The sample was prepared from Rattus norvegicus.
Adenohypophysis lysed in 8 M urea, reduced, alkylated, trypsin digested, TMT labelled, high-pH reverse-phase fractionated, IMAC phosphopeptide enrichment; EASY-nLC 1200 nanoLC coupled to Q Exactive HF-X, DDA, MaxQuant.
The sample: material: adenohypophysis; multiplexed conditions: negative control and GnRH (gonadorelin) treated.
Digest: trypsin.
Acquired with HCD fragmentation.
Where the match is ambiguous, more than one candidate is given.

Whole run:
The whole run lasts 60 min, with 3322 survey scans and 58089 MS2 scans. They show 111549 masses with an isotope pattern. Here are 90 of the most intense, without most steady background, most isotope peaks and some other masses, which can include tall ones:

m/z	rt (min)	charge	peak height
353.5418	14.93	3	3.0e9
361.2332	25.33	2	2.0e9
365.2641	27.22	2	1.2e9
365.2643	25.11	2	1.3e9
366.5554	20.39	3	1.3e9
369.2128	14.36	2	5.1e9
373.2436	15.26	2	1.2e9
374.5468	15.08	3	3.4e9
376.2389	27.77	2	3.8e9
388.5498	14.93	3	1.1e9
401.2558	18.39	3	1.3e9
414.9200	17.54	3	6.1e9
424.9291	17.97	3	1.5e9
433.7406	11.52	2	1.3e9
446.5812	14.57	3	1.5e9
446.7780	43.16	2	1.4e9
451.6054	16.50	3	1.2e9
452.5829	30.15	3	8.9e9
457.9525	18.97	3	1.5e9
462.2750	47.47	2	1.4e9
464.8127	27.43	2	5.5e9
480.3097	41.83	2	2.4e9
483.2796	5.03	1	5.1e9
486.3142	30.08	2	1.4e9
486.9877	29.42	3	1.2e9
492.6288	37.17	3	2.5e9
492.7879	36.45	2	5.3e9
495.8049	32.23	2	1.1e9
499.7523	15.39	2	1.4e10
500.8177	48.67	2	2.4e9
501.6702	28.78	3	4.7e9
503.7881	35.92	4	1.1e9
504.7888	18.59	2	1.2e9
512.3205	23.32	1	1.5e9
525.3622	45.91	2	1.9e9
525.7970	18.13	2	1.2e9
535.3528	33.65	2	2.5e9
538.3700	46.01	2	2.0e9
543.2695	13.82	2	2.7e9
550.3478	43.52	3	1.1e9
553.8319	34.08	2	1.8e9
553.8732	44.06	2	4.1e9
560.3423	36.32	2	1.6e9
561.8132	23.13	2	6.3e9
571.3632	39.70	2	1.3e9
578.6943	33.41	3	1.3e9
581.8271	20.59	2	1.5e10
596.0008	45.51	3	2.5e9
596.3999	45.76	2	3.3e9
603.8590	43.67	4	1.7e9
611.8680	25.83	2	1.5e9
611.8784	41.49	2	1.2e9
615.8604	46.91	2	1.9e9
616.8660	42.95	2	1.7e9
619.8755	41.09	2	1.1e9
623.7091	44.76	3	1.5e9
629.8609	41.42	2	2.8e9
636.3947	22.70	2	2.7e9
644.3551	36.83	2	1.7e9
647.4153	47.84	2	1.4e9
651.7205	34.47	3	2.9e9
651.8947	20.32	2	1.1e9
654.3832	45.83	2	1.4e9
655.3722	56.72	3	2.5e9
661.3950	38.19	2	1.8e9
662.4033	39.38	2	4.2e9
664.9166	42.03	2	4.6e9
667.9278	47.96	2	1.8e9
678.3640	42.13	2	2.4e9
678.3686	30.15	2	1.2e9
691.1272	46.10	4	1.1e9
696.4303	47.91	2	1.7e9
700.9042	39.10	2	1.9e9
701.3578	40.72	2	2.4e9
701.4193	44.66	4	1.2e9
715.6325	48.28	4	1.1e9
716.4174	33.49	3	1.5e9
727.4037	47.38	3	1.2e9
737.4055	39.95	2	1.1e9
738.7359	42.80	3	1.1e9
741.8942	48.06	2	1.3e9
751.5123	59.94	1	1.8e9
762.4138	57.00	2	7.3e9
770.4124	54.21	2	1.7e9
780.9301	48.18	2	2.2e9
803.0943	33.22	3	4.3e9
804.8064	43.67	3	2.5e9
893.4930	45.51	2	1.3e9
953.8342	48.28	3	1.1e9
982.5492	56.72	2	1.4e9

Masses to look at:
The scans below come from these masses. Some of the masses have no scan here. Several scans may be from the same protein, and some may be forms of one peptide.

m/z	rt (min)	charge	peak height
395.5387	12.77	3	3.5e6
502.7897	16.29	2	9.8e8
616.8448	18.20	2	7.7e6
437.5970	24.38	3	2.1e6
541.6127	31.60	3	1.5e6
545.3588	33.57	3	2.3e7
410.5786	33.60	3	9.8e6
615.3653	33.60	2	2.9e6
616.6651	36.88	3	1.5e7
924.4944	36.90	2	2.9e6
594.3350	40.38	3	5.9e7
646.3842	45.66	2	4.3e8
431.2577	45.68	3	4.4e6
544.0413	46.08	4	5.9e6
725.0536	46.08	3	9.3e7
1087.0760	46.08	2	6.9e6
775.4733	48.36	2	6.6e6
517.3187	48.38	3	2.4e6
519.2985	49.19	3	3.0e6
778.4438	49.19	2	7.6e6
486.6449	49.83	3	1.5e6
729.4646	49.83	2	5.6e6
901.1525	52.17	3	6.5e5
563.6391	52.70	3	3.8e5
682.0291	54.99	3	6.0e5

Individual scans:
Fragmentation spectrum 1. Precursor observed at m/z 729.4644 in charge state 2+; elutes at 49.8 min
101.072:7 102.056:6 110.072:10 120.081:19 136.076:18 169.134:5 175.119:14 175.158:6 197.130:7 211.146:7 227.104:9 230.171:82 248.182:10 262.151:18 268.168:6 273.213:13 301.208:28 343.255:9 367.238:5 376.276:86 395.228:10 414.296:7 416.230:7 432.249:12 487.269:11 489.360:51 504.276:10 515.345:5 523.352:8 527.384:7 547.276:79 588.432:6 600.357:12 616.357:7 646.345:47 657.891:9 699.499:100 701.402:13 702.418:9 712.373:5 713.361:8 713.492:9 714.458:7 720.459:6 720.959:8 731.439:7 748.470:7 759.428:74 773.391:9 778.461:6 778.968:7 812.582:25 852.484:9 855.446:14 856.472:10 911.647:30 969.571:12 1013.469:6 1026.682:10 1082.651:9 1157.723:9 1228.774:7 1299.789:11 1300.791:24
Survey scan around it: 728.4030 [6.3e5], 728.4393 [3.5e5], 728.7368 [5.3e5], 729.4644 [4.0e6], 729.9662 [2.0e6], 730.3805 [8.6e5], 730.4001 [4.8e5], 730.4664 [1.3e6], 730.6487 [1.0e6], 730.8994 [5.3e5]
Potential peptides:
1. [+229.1629]-AMDVLPILK[+229.1629]	almost certain
Protein: Triple functional domain protein (Trio, F1M0Z1)
Fragment assignments: 211.15 -> internal-LP; 230.17 -> cleaved tag; 273.21 -> a1; 301.21 -> b1; 376.28 -> y1; 432.25 -> b2; 489.36 -> y2; 547.28 -> b3; 646.35 -> b4; 699.50 -> y4; 720.46 -> precursor-H2O(2+); 720.96 -> precursor-H2O(2+) 13C; 731.44 -> a5; 759.43 -> b5; 812.58 -> y5; 911.65 -> y6; 969.57 -> b7; 1026.68 -> y7; 1082.65 -> b8; 1157.72 -> y8

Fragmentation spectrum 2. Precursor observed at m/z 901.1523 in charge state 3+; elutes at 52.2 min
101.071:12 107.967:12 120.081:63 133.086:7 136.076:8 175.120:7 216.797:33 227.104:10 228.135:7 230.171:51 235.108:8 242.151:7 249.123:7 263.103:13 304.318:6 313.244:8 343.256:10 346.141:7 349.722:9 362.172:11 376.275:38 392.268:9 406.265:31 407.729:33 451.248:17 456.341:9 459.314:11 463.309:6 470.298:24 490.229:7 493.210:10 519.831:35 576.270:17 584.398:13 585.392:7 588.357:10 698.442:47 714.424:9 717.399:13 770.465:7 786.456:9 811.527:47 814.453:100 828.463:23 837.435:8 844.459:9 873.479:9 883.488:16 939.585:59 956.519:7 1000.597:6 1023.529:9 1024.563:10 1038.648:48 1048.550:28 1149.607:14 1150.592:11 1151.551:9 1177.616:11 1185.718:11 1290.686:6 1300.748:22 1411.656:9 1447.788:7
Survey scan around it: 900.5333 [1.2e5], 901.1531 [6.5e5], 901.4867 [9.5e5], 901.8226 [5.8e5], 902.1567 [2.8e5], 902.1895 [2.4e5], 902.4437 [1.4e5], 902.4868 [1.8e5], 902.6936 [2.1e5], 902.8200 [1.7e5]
Potential peptides: no reliable match

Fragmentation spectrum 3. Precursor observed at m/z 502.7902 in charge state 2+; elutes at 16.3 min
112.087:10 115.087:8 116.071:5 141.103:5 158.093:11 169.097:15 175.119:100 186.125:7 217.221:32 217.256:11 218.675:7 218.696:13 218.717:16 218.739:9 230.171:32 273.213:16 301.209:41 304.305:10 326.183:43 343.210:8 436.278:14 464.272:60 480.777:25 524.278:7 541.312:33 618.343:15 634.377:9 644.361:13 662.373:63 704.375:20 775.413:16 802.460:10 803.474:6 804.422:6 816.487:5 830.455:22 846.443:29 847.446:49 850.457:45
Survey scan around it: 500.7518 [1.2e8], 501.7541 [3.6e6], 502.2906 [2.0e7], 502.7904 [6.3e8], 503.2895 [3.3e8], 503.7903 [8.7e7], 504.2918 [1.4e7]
Potential peptides:
1. [+229.1629]-AYPTPAR	highly likely
Protein: Glycoprotein hormones alpha chain (Cga, P11962)
Fragment assignments: 112.09 -> imm. R-NH3; 141.10 -> internal-PA-CO; 158.09 -> y1-NH3; 169.10 -> internal-PA; 175.12 -> y1; 230.17 -> cleaved tag; 273.21 -> a1; 301.21 -> b1; 326.18 -> y3-NH3; 343.21 -> y3; 436.28 -> a2; 464.27 -> b2; 541.31 -> y5; 634.38 -> a4; 644.36 -> b4-H2O; 662.37 -> b4; 704.38 -> y6

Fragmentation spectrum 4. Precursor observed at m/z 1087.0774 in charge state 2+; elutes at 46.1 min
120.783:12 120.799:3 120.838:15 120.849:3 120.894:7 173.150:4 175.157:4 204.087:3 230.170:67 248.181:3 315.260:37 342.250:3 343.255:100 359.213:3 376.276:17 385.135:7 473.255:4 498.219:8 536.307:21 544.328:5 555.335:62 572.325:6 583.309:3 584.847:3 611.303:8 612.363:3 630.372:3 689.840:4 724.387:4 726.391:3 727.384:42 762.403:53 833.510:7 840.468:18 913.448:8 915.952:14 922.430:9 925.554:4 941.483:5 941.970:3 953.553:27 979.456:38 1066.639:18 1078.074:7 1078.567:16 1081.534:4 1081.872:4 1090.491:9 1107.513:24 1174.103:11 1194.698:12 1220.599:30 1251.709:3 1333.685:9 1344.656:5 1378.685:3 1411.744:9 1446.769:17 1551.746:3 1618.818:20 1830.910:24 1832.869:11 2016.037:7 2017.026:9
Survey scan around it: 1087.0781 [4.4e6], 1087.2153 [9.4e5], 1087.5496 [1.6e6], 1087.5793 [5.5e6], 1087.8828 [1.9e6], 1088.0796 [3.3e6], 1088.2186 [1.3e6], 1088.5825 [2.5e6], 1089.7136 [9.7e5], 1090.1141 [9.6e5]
Potential peptides:
1. [+229.1629]-LPDGDLIIQGC[+57.0215]PEC[+57.0215]K[+229.1629]	almost certain
Protein: Glycoprotein hormones alpha chain (Cga, P11962)
Fragment assignments: 230.17 -> cleaved tag; 315.26 -> a1; 343.26 -> b1; 376.28 -> y1; 385.14 -> internal-PDGD; 498.22 -> internal-PDGDL; 536.31 -> y2; 555.34 -> b3; 611.30 -> internal-PDGDLI; 727.38 -> b5; 762.40 -> y4; 840.47 -> b6; 915.95 -> y14(2+); 922.43 -> y5; 925.55 -> a7; 953.55 -> b7; 979.46 -> y6; 1066.64 -> b8; 1078.07 -> precursor-H2O(2+); 1078.57 -> precursor-NH3(2+); 1090.49 -> y7-NH3; 1107.51 -> y7; 1194.70 -> b9; 1220.60 -> y8; 1251.71 -> b10; 1333.69 -> y9; 1411.74 -> b11; 1446.77 -> y10; 1618.82 -> y12; 1830.91 -> y14

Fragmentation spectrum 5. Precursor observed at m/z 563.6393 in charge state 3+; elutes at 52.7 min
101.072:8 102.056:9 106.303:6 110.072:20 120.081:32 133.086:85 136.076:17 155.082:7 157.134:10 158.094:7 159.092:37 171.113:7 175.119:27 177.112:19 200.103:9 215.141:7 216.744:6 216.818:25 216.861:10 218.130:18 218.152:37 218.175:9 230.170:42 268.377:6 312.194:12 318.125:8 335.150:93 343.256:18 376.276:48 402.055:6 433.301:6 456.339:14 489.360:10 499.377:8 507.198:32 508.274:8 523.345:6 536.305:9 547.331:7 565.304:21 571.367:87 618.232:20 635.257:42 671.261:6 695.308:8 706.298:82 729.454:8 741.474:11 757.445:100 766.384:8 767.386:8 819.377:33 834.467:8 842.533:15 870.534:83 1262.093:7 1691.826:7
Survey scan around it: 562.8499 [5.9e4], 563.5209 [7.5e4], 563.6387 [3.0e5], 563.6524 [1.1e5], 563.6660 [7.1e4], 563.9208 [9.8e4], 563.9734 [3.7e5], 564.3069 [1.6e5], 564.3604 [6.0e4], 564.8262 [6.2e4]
Potential peptides:
1. [+229.1629]-LIDWLIAQGDC[+57.0215]R	almost certain
Protein: Phosphatidylinositol-3,4,5-trisphosphate-dependent Rac exchange factor 2 (Prex2, A0ABK0L6V7)
Fragment assignments: 101.07 -> imm. Q; 158.09 -> y1-NH3; 159.09 -> imm. W; 175.12 -> y1; 200.10 -> internal-AQ; 230.17 -> cleaved tag; 318.13 -> y2-NH3; 335.15 -> y2; 343.26 -> b1; 456.34 -> b2; 507.20 -> y4; 571.37 -> b3; 618.23 -> y5-NH3; 635.26 -> y5; 706.30 -> y6; 729.45 -> a4; 757.45 -> b4; 819.38 -> y7; 842.53 -> a5; 870.53 -> b5

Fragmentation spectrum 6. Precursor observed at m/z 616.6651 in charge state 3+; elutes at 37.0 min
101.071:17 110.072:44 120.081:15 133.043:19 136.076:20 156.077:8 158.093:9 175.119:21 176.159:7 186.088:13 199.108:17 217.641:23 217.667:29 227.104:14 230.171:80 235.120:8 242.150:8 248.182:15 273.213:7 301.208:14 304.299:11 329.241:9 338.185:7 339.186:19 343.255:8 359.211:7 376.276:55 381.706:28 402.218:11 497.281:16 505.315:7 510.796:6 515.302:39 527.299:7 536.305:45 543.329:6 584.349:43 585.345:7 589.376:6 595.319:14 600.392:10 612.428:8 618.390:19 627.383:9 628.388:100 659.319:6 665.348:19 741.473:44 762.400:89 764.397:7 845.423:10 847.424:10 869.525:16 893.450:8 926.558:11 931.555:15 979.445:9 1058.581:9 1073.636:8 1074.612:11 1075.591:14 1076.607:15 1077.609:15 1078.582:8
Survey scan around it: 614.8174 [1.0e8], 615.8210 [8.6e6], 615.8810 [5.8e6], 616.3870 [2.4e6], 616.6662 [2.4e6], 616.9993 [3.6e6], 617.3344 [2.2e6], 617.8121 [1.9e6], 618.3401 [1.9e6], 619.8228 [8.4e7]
Relative to scan 4, this peptide measures about 325.17 Da lighter. Shared peaks include scan 4's y1, y2, y4 and y6. Moved by the same mass: that scan's b5 to 402.22 (b2 here), b6 to 515.30 (b3 here), b7 to 628.39 (b4 here), b8 to 741.47 (b5 here), b9 to 869.53 (b6 here).
Potential peptides:
1. [+229.1629]-GDLIIQGC[+57.0215]PEC[+57.0215]K[+229.1629]	almost certain
Protein: Glycoprotein hormones alpha chain (Cga, P11962)
Fragment assignments: 101.07 -> imm. Q; 133.04 -> imm. C(cam); 230.17 -> cleaved tag; 376.28 -> y1; 381.71 -> y4(2+); 402.22 -> b2; 515.30 -> b3; 536.31 -> y2; 600.39 -> a4; 628.39 -> b4; 665.35 -> y3; 741.47 -> b5; 762.40 -> y4; 869.53 -> b6; 926.56 -> b7; 979.45 -> y6

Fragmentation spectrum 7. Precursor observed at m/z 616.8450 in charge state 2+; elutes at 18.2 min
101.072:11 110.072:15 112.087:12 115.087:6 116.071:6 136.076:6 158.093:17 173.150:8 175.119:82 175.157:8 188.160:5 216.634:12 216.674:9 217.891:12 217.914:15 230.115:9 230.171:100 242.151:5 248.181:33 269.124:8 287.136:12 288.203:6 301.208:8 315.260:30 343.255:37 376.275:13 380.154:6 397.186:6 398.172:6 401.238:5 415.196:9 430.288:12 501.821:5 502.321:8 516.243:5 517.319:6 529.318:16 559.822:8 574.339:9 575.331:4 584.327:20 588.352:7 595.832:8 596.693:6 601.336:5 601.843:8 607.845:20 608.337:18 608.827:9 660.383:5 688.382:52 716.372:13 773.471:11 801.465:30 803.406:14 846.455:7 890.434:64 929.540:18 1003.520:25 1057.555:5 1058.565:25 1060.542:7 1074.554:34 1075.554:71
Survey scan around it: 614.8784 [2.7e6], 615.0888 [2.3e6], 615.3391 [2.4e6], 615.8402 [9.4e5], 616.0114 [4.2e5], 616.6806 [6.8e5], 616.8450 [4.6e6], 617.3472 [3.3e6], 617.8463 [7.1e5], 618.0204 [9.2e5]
Potential peptides:
1. [+229.1629]-ISSGNIQER	almost certain
Protein: Phosphatidylinositol-3,4,5-trisphosphate-dependent Rac exchange factor 2 (Prex2, A0ABK0L6V7)
Fragment assignments: 101.07 -> imm. Q; 112.09 -> imm. R-NH3; 158.09 -> y1-NH3; 175.12 -> y1; 230.17 -> cleaved tag; 242.15 -> internal-IQ; 287.14 -> y2-NH3; 315.26 -> a1; 343.26 -> b1; 415.20 -> y3-NH3; 430.29 -> b2; 517.32 -> b3; 574.34 -> b4; 607.85 -> precursor-H2O(2+); 608.34 -> precursor-NH3(2+); 688.38 -> b5; 716.37 -> y6; 773.47 -> a6; 801.47 -> b6; 803.41 -> y7; 890.43 -> y8; 929.54 -> b7; 1058.57 -> b8

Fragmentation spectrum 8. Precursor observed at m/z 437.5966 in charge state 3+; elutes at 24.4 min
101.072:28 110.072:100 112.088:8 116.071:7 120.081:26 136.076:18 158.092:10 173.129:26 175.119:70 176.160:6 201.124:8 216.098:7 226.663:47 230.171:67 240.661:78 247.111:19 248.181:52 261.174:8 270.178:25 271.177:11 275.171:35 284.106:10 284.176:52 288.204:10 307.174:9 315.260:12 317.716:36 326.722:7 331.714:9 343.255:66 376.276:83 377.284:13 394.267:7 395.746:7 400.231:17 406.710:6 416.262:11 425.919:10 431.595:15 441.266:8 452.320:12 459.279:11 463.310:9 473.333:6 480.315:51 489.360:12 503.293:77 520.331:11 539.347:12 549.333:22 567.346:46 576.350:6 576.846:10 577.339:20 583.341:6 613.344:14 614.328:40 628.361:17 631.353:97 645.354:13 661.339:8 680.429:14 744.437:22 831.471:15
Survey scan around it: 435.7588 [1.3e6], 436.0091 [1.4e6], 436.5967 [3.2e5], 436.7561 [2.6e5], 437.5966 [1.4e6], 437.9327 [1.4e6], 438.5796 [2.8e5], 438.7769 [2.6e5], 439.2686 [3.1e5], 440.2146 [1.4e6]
Potential peptides:
1. [+229.1629]-LHSLQSQLR	almost certain
Protein: a variant or close relative of Unk zinc finger (Unk, D3ZV40)
Fragment assignments: 101.07 -> imm. Q; 110.07 -> imm. H; 112.09 -> imm. R-NH3; 158.09 -> y1-NH3; 173.13 -> internal-SL-CO; 175.12 -> y1; 201.12 -> internal-SL; 216.10 -> internal-QS; 230.17 -> cleaved tag; 240.66 -> b2(2+); 271.18 -> y2-NH3; 275.17 -> b3-H2O(2+); 284.18 -> b3(2+); 288.20 -> y2; 307.17 -> y5-H2O(2+); 315.26 -> a1; 331.71 -> b4-H2O(2+); 343.26 -> b1; 395.75 -> b5-H2O(2+); 416.26 -> y3; 431.60 -> precursor-H2O(3+); 452.32 -> a2; 480.32 -> b2; 503.29 -> y4; 539.35 -> a3; 549.33 -> b3-H2O; 567.35 -> b3; 613.34 -> y5-H2O; 614.33 -> y5-NH3; 631.35 -> y5; 680.43 -> b4; 744.44 -> y6; 831.47 -> y7

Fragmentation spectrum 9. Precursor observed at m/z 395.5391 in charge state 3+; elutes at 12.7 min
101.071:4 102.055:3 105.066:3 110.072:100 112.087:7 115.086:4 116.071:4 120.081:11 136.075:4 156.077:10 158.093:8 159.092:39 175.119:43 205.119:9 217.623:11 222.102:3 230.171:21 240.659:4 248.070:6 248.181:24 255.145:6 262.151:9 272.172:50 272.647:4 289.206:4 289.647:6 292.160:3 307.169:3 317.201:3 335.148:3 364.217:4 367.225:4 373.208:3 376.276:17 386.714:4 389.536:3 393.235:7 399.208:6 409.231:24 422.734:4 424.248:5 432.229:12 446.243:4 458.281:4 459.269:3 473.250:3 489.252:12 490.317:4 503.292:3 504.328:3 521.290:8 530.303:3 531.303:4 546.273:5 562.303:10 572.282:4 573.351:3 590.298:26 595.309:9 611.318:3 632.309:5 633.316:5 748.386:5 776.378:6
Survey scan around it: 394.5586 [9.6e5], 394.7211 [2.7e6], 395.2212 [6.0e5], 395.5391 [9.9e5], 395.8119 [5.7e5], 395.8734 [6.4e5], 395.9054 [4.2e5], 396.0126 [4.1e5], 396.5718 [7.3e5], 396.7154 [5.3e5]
Potential peptides:
1. [+229.1629]-SDGTWHPR	almost certain
Protein: C4b-binding protein alpha chain (C4bpa, Q63514)
Fragment assignments: 110.07 -> imm. H; 112.09 -> imm. R-NH3; 158.09 -> y1-NH3; 159.09 -> imm. W; 175.12 -> y1; 205.12 -> y3(2+); 230.17 -> cleaved tag; 255.15 -> y2-NH3; 272.17 -> y2; 289.21 -> a1; 289.65 -> y4-NH3(2+); 317.20 -> b1; 389.54 -> precursor-H2O(3+); 409.23 -> y3; 432.23 -> b2; 489.25 -> b3; 562.30 -> a4; 590.30 -> b4; 595.31 -> y4; 748.39 -> a5; 776.38 -> b5

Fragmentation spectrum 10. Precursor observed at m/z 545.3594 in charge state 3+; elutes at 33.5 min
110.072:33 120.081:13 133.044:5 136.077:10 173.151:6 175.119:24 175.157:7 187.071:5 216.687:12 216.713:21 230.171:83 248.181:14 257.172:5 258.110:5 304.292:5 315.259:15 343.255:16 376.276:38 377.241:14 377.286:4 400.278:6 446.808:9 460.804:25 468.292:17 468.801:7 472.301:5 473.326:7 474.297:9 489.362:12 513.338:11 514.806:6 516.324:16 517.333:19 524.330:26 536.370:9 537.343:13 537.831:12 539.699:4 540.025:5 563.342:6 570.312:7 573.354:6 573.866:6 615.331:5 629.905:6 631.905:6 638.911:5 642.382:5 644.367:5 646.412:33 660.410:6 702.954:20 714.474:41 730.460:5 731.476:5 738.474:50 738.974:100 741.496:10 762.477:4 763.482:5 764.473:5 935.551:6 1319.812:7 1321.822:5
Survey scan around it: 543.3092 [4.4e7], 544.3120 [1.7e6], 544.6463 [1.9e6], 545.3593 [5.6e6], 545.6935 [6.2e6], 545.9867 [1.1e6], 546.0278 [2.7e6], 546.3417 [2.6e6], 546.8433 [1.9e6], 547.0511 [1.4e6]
Potential peptides:
1. [+229.1629]-IGYK[+229.1629]PQLK[+229.1629]	almost certain
Protein: Anaphase-promoting complex subunit CDC26 (Cdc26, Q6YDN7)
Fragment assignments: 136.08 -> imm. Y; 230.17 -> cleaved tag; 315.26 -> a1; 343.26 -> b1; 376.28 -> y1; 400.28 -> b2; 460.80 -> b4(2+); 489.36 -> y2; 536.37 -> y5(2+); 563.34 -> b3; 573.35 -> b6(2+); 629.91 -> b7(2+); 646.41 -> y7(2+); 714.47 -> y4

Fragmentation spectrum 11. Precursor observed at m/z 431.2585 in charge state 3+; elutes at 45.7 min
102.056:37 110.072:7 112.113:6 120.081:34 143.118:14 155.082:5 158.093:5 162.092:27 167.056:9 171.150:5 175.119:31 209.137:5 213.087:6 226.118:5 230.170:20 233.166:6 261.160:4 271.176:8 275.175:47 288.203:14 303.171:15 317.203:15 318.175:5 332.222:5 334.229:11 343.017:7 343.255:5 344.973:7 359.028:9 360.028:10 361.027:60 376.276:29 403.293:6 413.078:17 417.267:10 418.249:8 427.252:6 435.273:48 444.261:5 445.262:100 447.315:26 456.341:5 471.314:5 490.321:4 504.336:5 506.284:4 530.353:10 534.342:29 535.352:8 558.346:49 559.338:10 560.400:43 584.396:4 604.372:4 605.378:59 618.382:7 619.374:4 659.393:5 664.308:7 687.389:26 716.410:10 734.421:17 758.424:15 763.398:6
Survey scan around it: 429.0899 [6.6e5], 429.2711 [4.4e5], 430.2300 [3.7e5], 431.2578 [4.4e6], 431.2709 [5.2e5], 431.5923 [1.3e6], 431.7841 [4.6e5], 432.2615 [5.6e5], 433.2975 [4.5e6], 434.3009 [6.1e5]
Potential peptides:
1. [+229.1629]-SQLEAVFLR	almost certain
Protein: 5'-3' exonuclease PLD3 (Pld3, Q5FVH2)
Fragment assignments: 102.06 -> imm. E; 120.08 -> imm. F; 158.09 -> y1-NH3; 175.12 -> y1; 230.17 -> cleaved tag; 233.17 -> internal-FL-CO; 261.16 -> internal-FL; 271.18 -> y2-NH3; 288.20 -> y2; 317.20 -> b1; 417.27 -> a2; 418.25 -> y3-NH3; 427.25 -> b2-H2O; 435.27 -> y3; 445.26 -> b2; 530.35 -> a3; 534.34 -> y4; 558.35 -> b3; 605.38 -> y5; 659.39 -> a4; 687.39 -> b4; 716.41 -> y6-H2O; 734.42 -> y6; 758.42 -> b5

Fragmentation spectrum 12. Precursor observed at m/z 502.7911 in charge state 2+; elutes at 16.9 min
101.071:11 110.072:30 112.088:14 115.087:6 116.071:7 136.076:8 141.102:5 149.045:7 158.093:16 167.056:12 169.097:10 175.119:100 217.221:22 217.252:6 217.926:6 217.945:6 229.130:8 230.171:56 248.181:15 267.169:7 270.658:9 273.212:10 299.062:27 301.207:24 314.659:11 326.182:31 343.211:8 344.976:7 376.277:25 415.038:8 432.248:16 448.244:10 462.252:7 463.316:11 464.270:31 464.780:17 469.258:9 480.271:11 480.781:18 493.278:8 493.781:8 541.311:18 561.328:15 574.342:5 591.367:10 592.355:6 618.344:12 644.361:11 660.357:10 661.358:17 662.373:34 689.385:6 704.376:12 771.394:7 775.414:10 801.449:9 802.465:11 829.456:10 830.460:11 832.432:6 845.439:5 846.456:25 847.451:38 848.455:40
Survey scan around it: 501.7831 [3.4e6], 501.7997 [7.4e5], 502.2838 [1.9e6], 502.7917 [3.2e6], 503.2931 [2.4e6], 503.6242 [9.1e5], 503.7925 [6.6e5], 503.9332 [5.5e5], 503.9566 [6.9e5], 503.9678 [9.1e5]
The same precursor as scan 3. The peaks in common include scan 3's b1, b2, b4, y1, y3, y5 and y6.
Potential peptides:
1. [+229.1629]-AYPTPAR	almost certain
Protein: Glycoprotein hormones alpha chain (Cga, P11962)
Fragment assignments: 112.09 -> imm. R-NH3; 136.08 -> imm. Y; 158.09 -> y1-NH3; 175.12 -> y1; 229.13 -> y2-NH3; 230.17 -> cleaved tag; 273.21 -> a1; 301.21 -> b1; 326.18 -> y3-NH3; 343.21 -> y3; 464.27 -> b2; 493.78 -> precursor-H2O(2+); 541.31 -> y5; 561.33 -> b3; 644.36 -> b4-H2O; 662.37 -> b4; 704.38 -> y6; 802.47 -> a6; 830.46 -> b6

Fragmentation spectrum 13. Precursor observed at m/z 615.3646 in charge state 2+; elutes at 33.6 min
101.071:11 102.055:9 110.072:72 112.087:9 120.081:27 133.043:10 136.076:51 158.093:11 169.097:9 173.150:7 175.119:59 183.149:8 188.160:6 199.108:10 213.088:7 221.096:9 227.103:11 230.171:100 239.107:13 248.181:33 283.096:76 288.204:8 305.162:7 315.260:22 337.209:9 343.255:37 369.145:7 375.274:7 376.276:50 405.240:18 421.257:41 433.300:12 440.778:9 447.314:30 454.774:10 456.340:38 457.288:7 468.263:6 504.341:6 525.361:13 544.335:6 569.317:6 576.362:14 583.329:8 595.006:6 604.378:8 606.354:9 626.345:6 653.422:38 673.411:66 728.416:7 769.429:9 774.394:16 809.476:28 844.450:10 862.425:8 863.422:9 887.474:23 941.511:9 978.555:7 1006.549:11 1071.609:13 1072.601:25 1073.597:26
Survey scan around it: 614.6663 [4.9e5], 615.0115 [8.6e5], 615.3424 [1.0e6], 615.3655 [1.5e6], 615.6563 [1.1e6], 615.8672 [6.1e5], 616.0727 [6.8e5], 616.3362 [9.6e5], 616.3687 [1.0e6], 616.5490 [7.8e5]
Potential peptides:
1. [+229.1629]-IIHTDVFR	almost certain
Protein: Transmembrane 9 superfamily member 1 (Tm9sf1, Q66HF2)
Fragment assignments: 110.07 -> imm. H; 112.09 -> imm. R-NH3; 120.08 -> imm. F; 158.09 -> y1-NH3; 175.12 -> y1; 230.17 -> cleaved tag; 305.16 -> y2-NH3; 315.26 -> a1; 343.26 -> b1; 405.24 -> b5(2+); 421.26 -> y3; 454.77 -> b6(2+); 456.34 -> b2; 606.35 -> precursor-H2O(2+); 774.39 -> y6; 809.48 -> b5; 887.47 -> y7

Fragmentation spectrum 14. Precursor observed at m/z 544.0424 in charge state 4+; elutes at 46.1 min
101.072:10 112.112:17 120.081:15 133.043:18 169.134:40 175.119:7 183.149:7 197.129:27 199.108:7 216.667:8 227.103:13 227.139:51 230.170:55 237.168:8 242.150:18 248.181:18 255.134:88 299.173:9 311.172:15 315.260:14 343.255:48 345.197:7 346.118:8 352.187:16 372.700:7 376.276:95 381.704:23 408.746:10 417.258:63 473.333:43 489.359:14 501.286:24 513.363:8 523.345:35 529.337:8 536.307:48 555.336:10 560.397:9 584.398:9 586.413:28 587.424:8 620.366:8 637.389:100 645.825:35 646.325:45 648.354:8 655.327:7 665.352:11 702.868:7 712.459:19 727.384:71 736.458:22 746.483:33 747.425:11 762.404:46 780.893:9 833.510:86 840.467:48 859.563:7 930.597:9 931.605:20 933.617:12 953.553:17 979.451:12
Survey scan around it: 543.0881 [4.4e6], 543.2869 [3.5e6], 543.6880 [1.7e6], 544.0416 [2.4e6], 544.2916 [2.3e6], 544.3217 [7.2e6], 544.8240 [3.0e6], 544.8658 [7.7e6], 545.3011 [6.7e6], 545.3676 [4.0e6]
Same neutral mass as scan 4, at another charge and at about the same time. Recurring here: scan 4's b3, b5, b6, b7, y1, y2, y4 and y6.
Potential peptides:
1. [+229.1629]-LPDGDLIIQGC[+57.0215]PEC[+57.0215]K[+229.1629]	almost certain
Protein: Glycoprotein hormones alpha chain (Cga, P11962)
Fragment assignments: 101.07 -> imm. Q; 133.04 -> imm. C(cam); 230.17 -> cleaved tag; 299.17 -> internal-IQG; 315.26 -> a1; 343.26 -> b1; 346.12 -> internal-QGC[+57.0215]; 372.70 -> y4-H2O(2+); 376.28 -> y1; 381.70 -> y4(2+); 536.31 -> y2; 555.34 -> b3; 665.35 -> y3; 727.38 -> b5; 762.40 -> y4; 840.47 -> b6; 953.55 -> b7; 979.45 -> y6

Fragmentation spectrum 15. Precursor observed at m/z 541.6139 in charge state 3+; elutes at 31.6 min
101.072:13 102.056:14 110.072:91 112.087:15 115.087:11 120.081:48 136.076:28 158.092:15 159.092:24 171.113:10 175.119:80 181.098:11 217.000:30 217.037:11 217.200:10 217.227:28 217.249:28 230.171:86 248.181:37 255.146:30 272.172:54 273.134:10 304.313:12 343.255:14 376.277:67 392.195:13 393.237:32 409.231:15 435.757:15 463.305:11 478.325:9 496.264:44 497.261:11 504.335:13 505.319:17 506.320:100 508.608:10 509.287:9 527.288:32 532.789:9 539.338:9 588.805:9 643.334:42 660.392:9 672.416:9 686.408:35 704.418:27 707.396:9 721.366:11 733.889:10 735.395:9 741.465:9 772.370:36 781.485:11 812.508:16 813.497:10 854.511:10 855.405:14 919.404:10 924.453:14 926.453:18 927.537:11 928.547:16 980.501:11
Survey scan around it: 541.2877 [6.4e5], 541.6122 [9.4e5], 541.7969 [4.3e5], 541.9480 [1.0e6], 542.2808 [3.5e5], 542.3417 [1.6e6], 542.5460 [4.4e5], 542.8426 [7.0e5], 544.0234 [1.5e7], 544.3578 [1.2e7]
Potential peptides:
1. [+229.1629]-YLPTM[+15.9949]EFSHPR	almost certain
Protein: 5'-3' exonuclease PLD3 (Pld3, Q5FVH2)
Fragment assignments: 102.06 -> imm. E; 110.07 -> imm. H; 112.09 -> imm. R-NH3; 120.08 -> imm. F; 136.08 -> imm. Y; 158.09 -> y1-NH3; 175.12 -> y1; 230.17 -> cleaved tag; 255.15 -> y2-NH3; 272.17 -> y2; 393.24 -> b1; 409.23 -> y3; 478.33 -> a2; 496.26 -> y4; 506.32 -> b2; 643.33 -> y5; 686.41 -> b4-H2O; 704.42 -> b4; 772.37 -> y6; 919.40 -> y7; 980.50 -> b6

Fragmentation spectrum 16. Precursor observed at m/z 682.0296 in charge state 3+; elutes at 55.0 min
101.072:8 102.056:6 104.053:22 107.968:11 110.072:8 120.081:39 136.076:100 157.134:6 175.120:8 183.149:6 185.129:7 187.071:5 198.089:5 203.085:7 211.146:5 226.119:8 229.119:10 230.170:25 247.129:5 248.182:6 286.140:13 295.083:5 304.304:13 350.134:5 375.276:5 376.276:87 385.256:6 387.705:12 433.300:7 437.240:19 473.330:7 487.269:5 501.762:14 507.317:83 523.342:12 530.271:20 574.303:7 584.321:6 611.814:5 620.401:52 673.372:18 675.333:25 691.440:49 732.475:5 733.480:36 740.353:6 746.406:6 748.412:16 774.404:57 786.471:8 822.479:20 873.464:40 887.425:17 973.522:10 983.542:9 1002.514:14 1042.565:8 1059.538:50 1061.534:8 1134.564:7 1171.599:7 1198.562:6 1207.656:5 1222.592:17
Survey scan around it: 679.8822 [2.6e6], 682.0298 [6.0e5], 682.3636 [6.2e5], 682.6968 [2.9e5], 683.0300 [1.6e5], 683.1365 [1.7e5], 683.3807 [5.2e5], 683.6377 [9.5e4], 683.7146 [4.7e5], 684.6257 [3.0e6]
Potential peptides:
1. [+229.1629]-DLGC[+57.0215]VVEGYMALMK[+229.1629]	almost certain
Protein: Triple functional domain protein (Trio, F1M0Z1)
Fragment assignments: 102.06 -> imm. E; 104.05 -> imm. M; 136.08 -> imm. Y; 157.13 -> internal-AL-CO; 185.13 -> internal-AL; 187.07 -> internal-EG; 203.09 -> internal-MA; 229.12 -> internal-VE; 230.17 -> cleaved tag; 286.14 -> internal-VEG; 350.13 -> internal-EGY; 376.28 -> y1; 507.32 -> y2; 620.40 -> y3; 675.33 -> b4; 691.44 -> y4; 746.41 -> a5; 774.40 -> b5; 822.48 -> y5; 873.46 -> b6; 1002.51 -> b7; 1042.57 -> y7; 1059.54 -> b8; 1171.60 -> y8; 1222.59 -> b9

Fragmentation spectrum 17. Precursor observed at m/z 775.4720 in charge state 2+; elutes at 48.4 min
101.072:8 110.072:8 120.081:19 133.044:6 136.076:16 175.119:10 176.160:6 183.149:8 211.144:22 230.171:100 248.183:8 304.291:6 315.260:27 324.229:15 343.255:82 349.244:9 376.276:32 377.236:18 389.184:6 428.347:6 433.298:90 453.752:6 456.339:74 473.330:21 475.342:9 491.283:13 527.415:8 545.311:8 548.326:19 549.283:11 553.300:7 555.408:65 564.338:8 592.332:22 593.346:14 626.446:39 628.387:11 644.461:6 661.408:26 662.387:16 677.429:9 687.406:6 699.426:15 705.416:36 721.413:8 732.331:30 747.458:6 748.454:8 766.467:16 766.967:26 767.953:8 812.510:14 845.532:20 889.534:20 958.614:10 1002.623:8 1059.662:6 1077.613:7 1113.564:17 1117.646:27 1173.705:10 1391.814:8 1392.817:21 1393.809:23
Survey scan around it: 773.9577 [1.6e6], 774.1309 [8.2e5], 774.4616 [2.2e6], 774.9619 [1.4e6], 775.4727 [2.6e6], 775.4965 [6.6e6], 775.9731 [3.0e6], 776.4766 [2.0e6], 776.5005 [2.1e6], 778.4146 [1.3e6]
Potential peptides:
1. [+229.1629]-FNTLAIIDGK[+229.1629]	almost certain
Protein: Phosphatidylinositol-3,4,5-trisphosphate-dependent Rac exchange factor 2 (Prex2, A0ABK0L6V7)
Fragment assignments: 120.08 -> imm. F; 230.17 -> cleaved tag; 349.24 -> a1; 376.28 -> y1; 377.24 -> b1; 433.30 -> y2; 491.28 -> b2; 548.33 -> y3; 564.34 -> a3; 592.33 -> b3; 661.41 -> y4; 687.41 -> b4-H2O; 705.42 -> b4; 766.47 -> precursor-H2O(2+); 766.97 -> precursor-H2O(2+) 13C; 845.53 -> y6; 889.53 -> b6; 958.61 -> y7; 1002.62 -> b7; 1059.66 -> y8; 1117.65 -> b8; 1173.71 -> y9

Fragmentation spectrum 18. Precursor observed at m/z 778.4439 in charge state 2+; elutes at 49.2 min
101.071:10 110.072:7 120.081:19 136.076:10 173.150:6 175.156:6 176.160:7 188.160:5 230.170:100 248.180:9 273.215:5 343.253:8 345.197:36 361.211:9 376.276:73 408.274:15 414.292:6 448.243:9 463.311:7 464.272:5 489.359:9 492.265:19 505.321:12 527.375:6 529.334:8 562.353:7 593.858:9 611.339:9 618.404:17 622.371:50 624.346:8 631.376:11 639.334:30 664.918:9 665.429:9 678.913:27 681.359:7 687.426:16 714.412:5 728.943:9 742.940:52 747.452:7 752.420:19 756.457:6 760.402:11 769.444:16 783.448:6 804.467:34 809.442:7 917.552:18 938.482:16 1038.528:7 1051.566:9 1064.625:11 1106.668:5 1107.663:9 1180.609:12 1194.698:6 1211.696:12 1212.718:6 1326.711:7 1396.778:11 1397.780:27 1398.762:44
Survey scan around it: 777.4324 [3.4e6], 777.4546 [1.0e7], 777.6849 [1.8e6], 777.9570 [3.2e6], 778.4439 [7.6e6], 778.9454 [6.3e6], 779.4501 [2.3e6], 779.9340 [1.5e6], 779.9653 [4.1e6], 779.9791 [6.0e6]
Potential peptides:
1. [+229.1629]-DFFLGELEK[+229.1629]	almost certain
Protein: Triple functional domain protein (Trio, F1M0Z1)
Fragment assignments: 120.08 -> imm. F; 230.17 -> cleaved tag; 345.20 -> b1; 376.28 -> y1; 464.27 -> a2; 492.27 -> b2; 505.32 -> y2; 611.34 -> a3; 618.40 -> y3; 639.33 -> b3; 747.45 -> y4; 752.42 -> b4; 769.44 -> precursor-H2O(2+); 804.47 -> y5; 809.44 -> b5; 917.55 -> y6; 938.48 -> b6; 1051.57 -> b7; 1064.63 -> y7; 1180.61 -> b8; 1211.70 -> y8

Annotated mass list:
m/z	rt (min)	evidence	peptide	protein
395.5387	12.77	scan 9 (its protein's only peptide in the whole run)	[+229.1629]-SDGTWHPR	C4bpa (rests on one peptide)
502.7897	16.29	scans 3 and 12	[+229.1629]-AYPTPAR	Cga
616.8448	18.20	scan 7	[+229.1629]-ISSGNIQER	Prex2
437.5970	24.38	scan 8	[+229.1629]-LHSLQSQLR	a variant or close relative of Unk
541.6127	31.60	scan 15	[+229.1629]-YLPTM[+15.9949]EFSHPR	Pld3
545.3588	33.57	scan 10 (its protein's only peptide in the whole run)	[+229.1629]-IGYK[+229.1629]PQLK[+229.1629]	Cdc26 (rests on one peptide)
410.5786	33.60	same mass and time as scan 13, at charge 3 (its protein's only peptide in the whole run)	[+229.1629]-IIHTDVFR	Tm9sf1 (rests on one peptide)
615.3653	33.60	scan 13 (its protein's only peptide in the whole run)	[+229.1629]-IIHTDVFR	Tm9sf1 (rests on one peptide)
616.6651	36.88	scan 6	[+229.1629]-GDLIIQGC[+57.0215]PEC[+57.0215]K[+229.1629]	Cga
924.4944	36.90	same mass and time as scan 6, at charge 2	[+229.1629]-GDLIIQGC[+57.0215]PEC[+57.0215]K[+229.1629]	Cga
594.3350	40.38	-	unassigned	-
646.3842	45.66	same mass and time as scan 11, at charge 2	[+229.1629]-SQLEAVFLR	Pld3
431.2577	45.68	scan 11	[+229.1629]-SQLEAVFLR	Pld3
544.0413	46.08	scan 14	[+229.1629]-LPDGDLIIQGC[+57.0215]PEC[+57.0215]K[+229.1629]	Cga
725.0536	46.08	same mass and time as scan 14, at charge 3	[+229.1629]-LPDGDLIIQGC[+57.0215]PEC[+57.0215]K[+229.1629]	Cga
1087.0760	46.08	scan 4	[+229.1629]-LPDGDLIIQGC[+57.0215]PEC[+57.0215]K[+229.1629]	Cga
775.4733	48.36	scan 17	[+229.1629]-FNTLAIIDGK[+229.1629]	Prex2
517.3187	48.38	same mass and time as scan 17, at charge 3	[+229.1629]-FNTLAIIDGK[+229.1629]	Prex2
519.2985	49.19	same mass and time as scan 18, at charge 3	[+229.1629]-DFFLGELEK[+229.1629]	Trio
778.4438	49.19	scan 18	[+229.1629]-DFFLGELEK[+229.1629]	Trio
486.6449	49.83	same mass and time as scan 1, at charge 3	[+229.1629]-AMDVLPILK[+229.1629]	Trio
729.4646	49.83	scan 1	[+229.1629]-AMDVLPILK[+229.1629]	Trio
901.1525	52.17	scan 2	unassigned	-
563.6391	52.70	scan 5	[+229.1629]-LIDWLIAQGDC[+57.0215]R	Prex2
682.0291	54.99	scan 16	[+229.1629]-DLGC[+57.0215]VVEGYMALMK[+229.1629]	Trio

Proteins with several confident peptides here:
- Scans 1, 16 and 18: 3 peptides of Triple functional domain protein (Trio, F1M0Z1). These scans cover residues 62-70, 1988-2001 and 2029-2037 of its 3100 residues.
- Scans 3, 4, 6, 12 and 14: 3 peptides of Glycoprotein hormones alpha chain (Cga, P11962). These scans cover residues 25-39 and 64-70 of its 120 residues.
- Scans 5, 7 and 17: 3 peptides of Phosphatidylinositol-3,4,5-trisphosphate-dependent Rac exchange factor 2 (Prex2, A0ABK0L6V7). These scans cover residues 247-255, 508-519 and 787-796 of its 1598 residues.
- Scans 11 and 15: 2 peptides of 5'-3' exonuclease PLD3 (Pld3, Q5FVH2). These scans cover residues 327-337 and 456-464 of its 488 residues.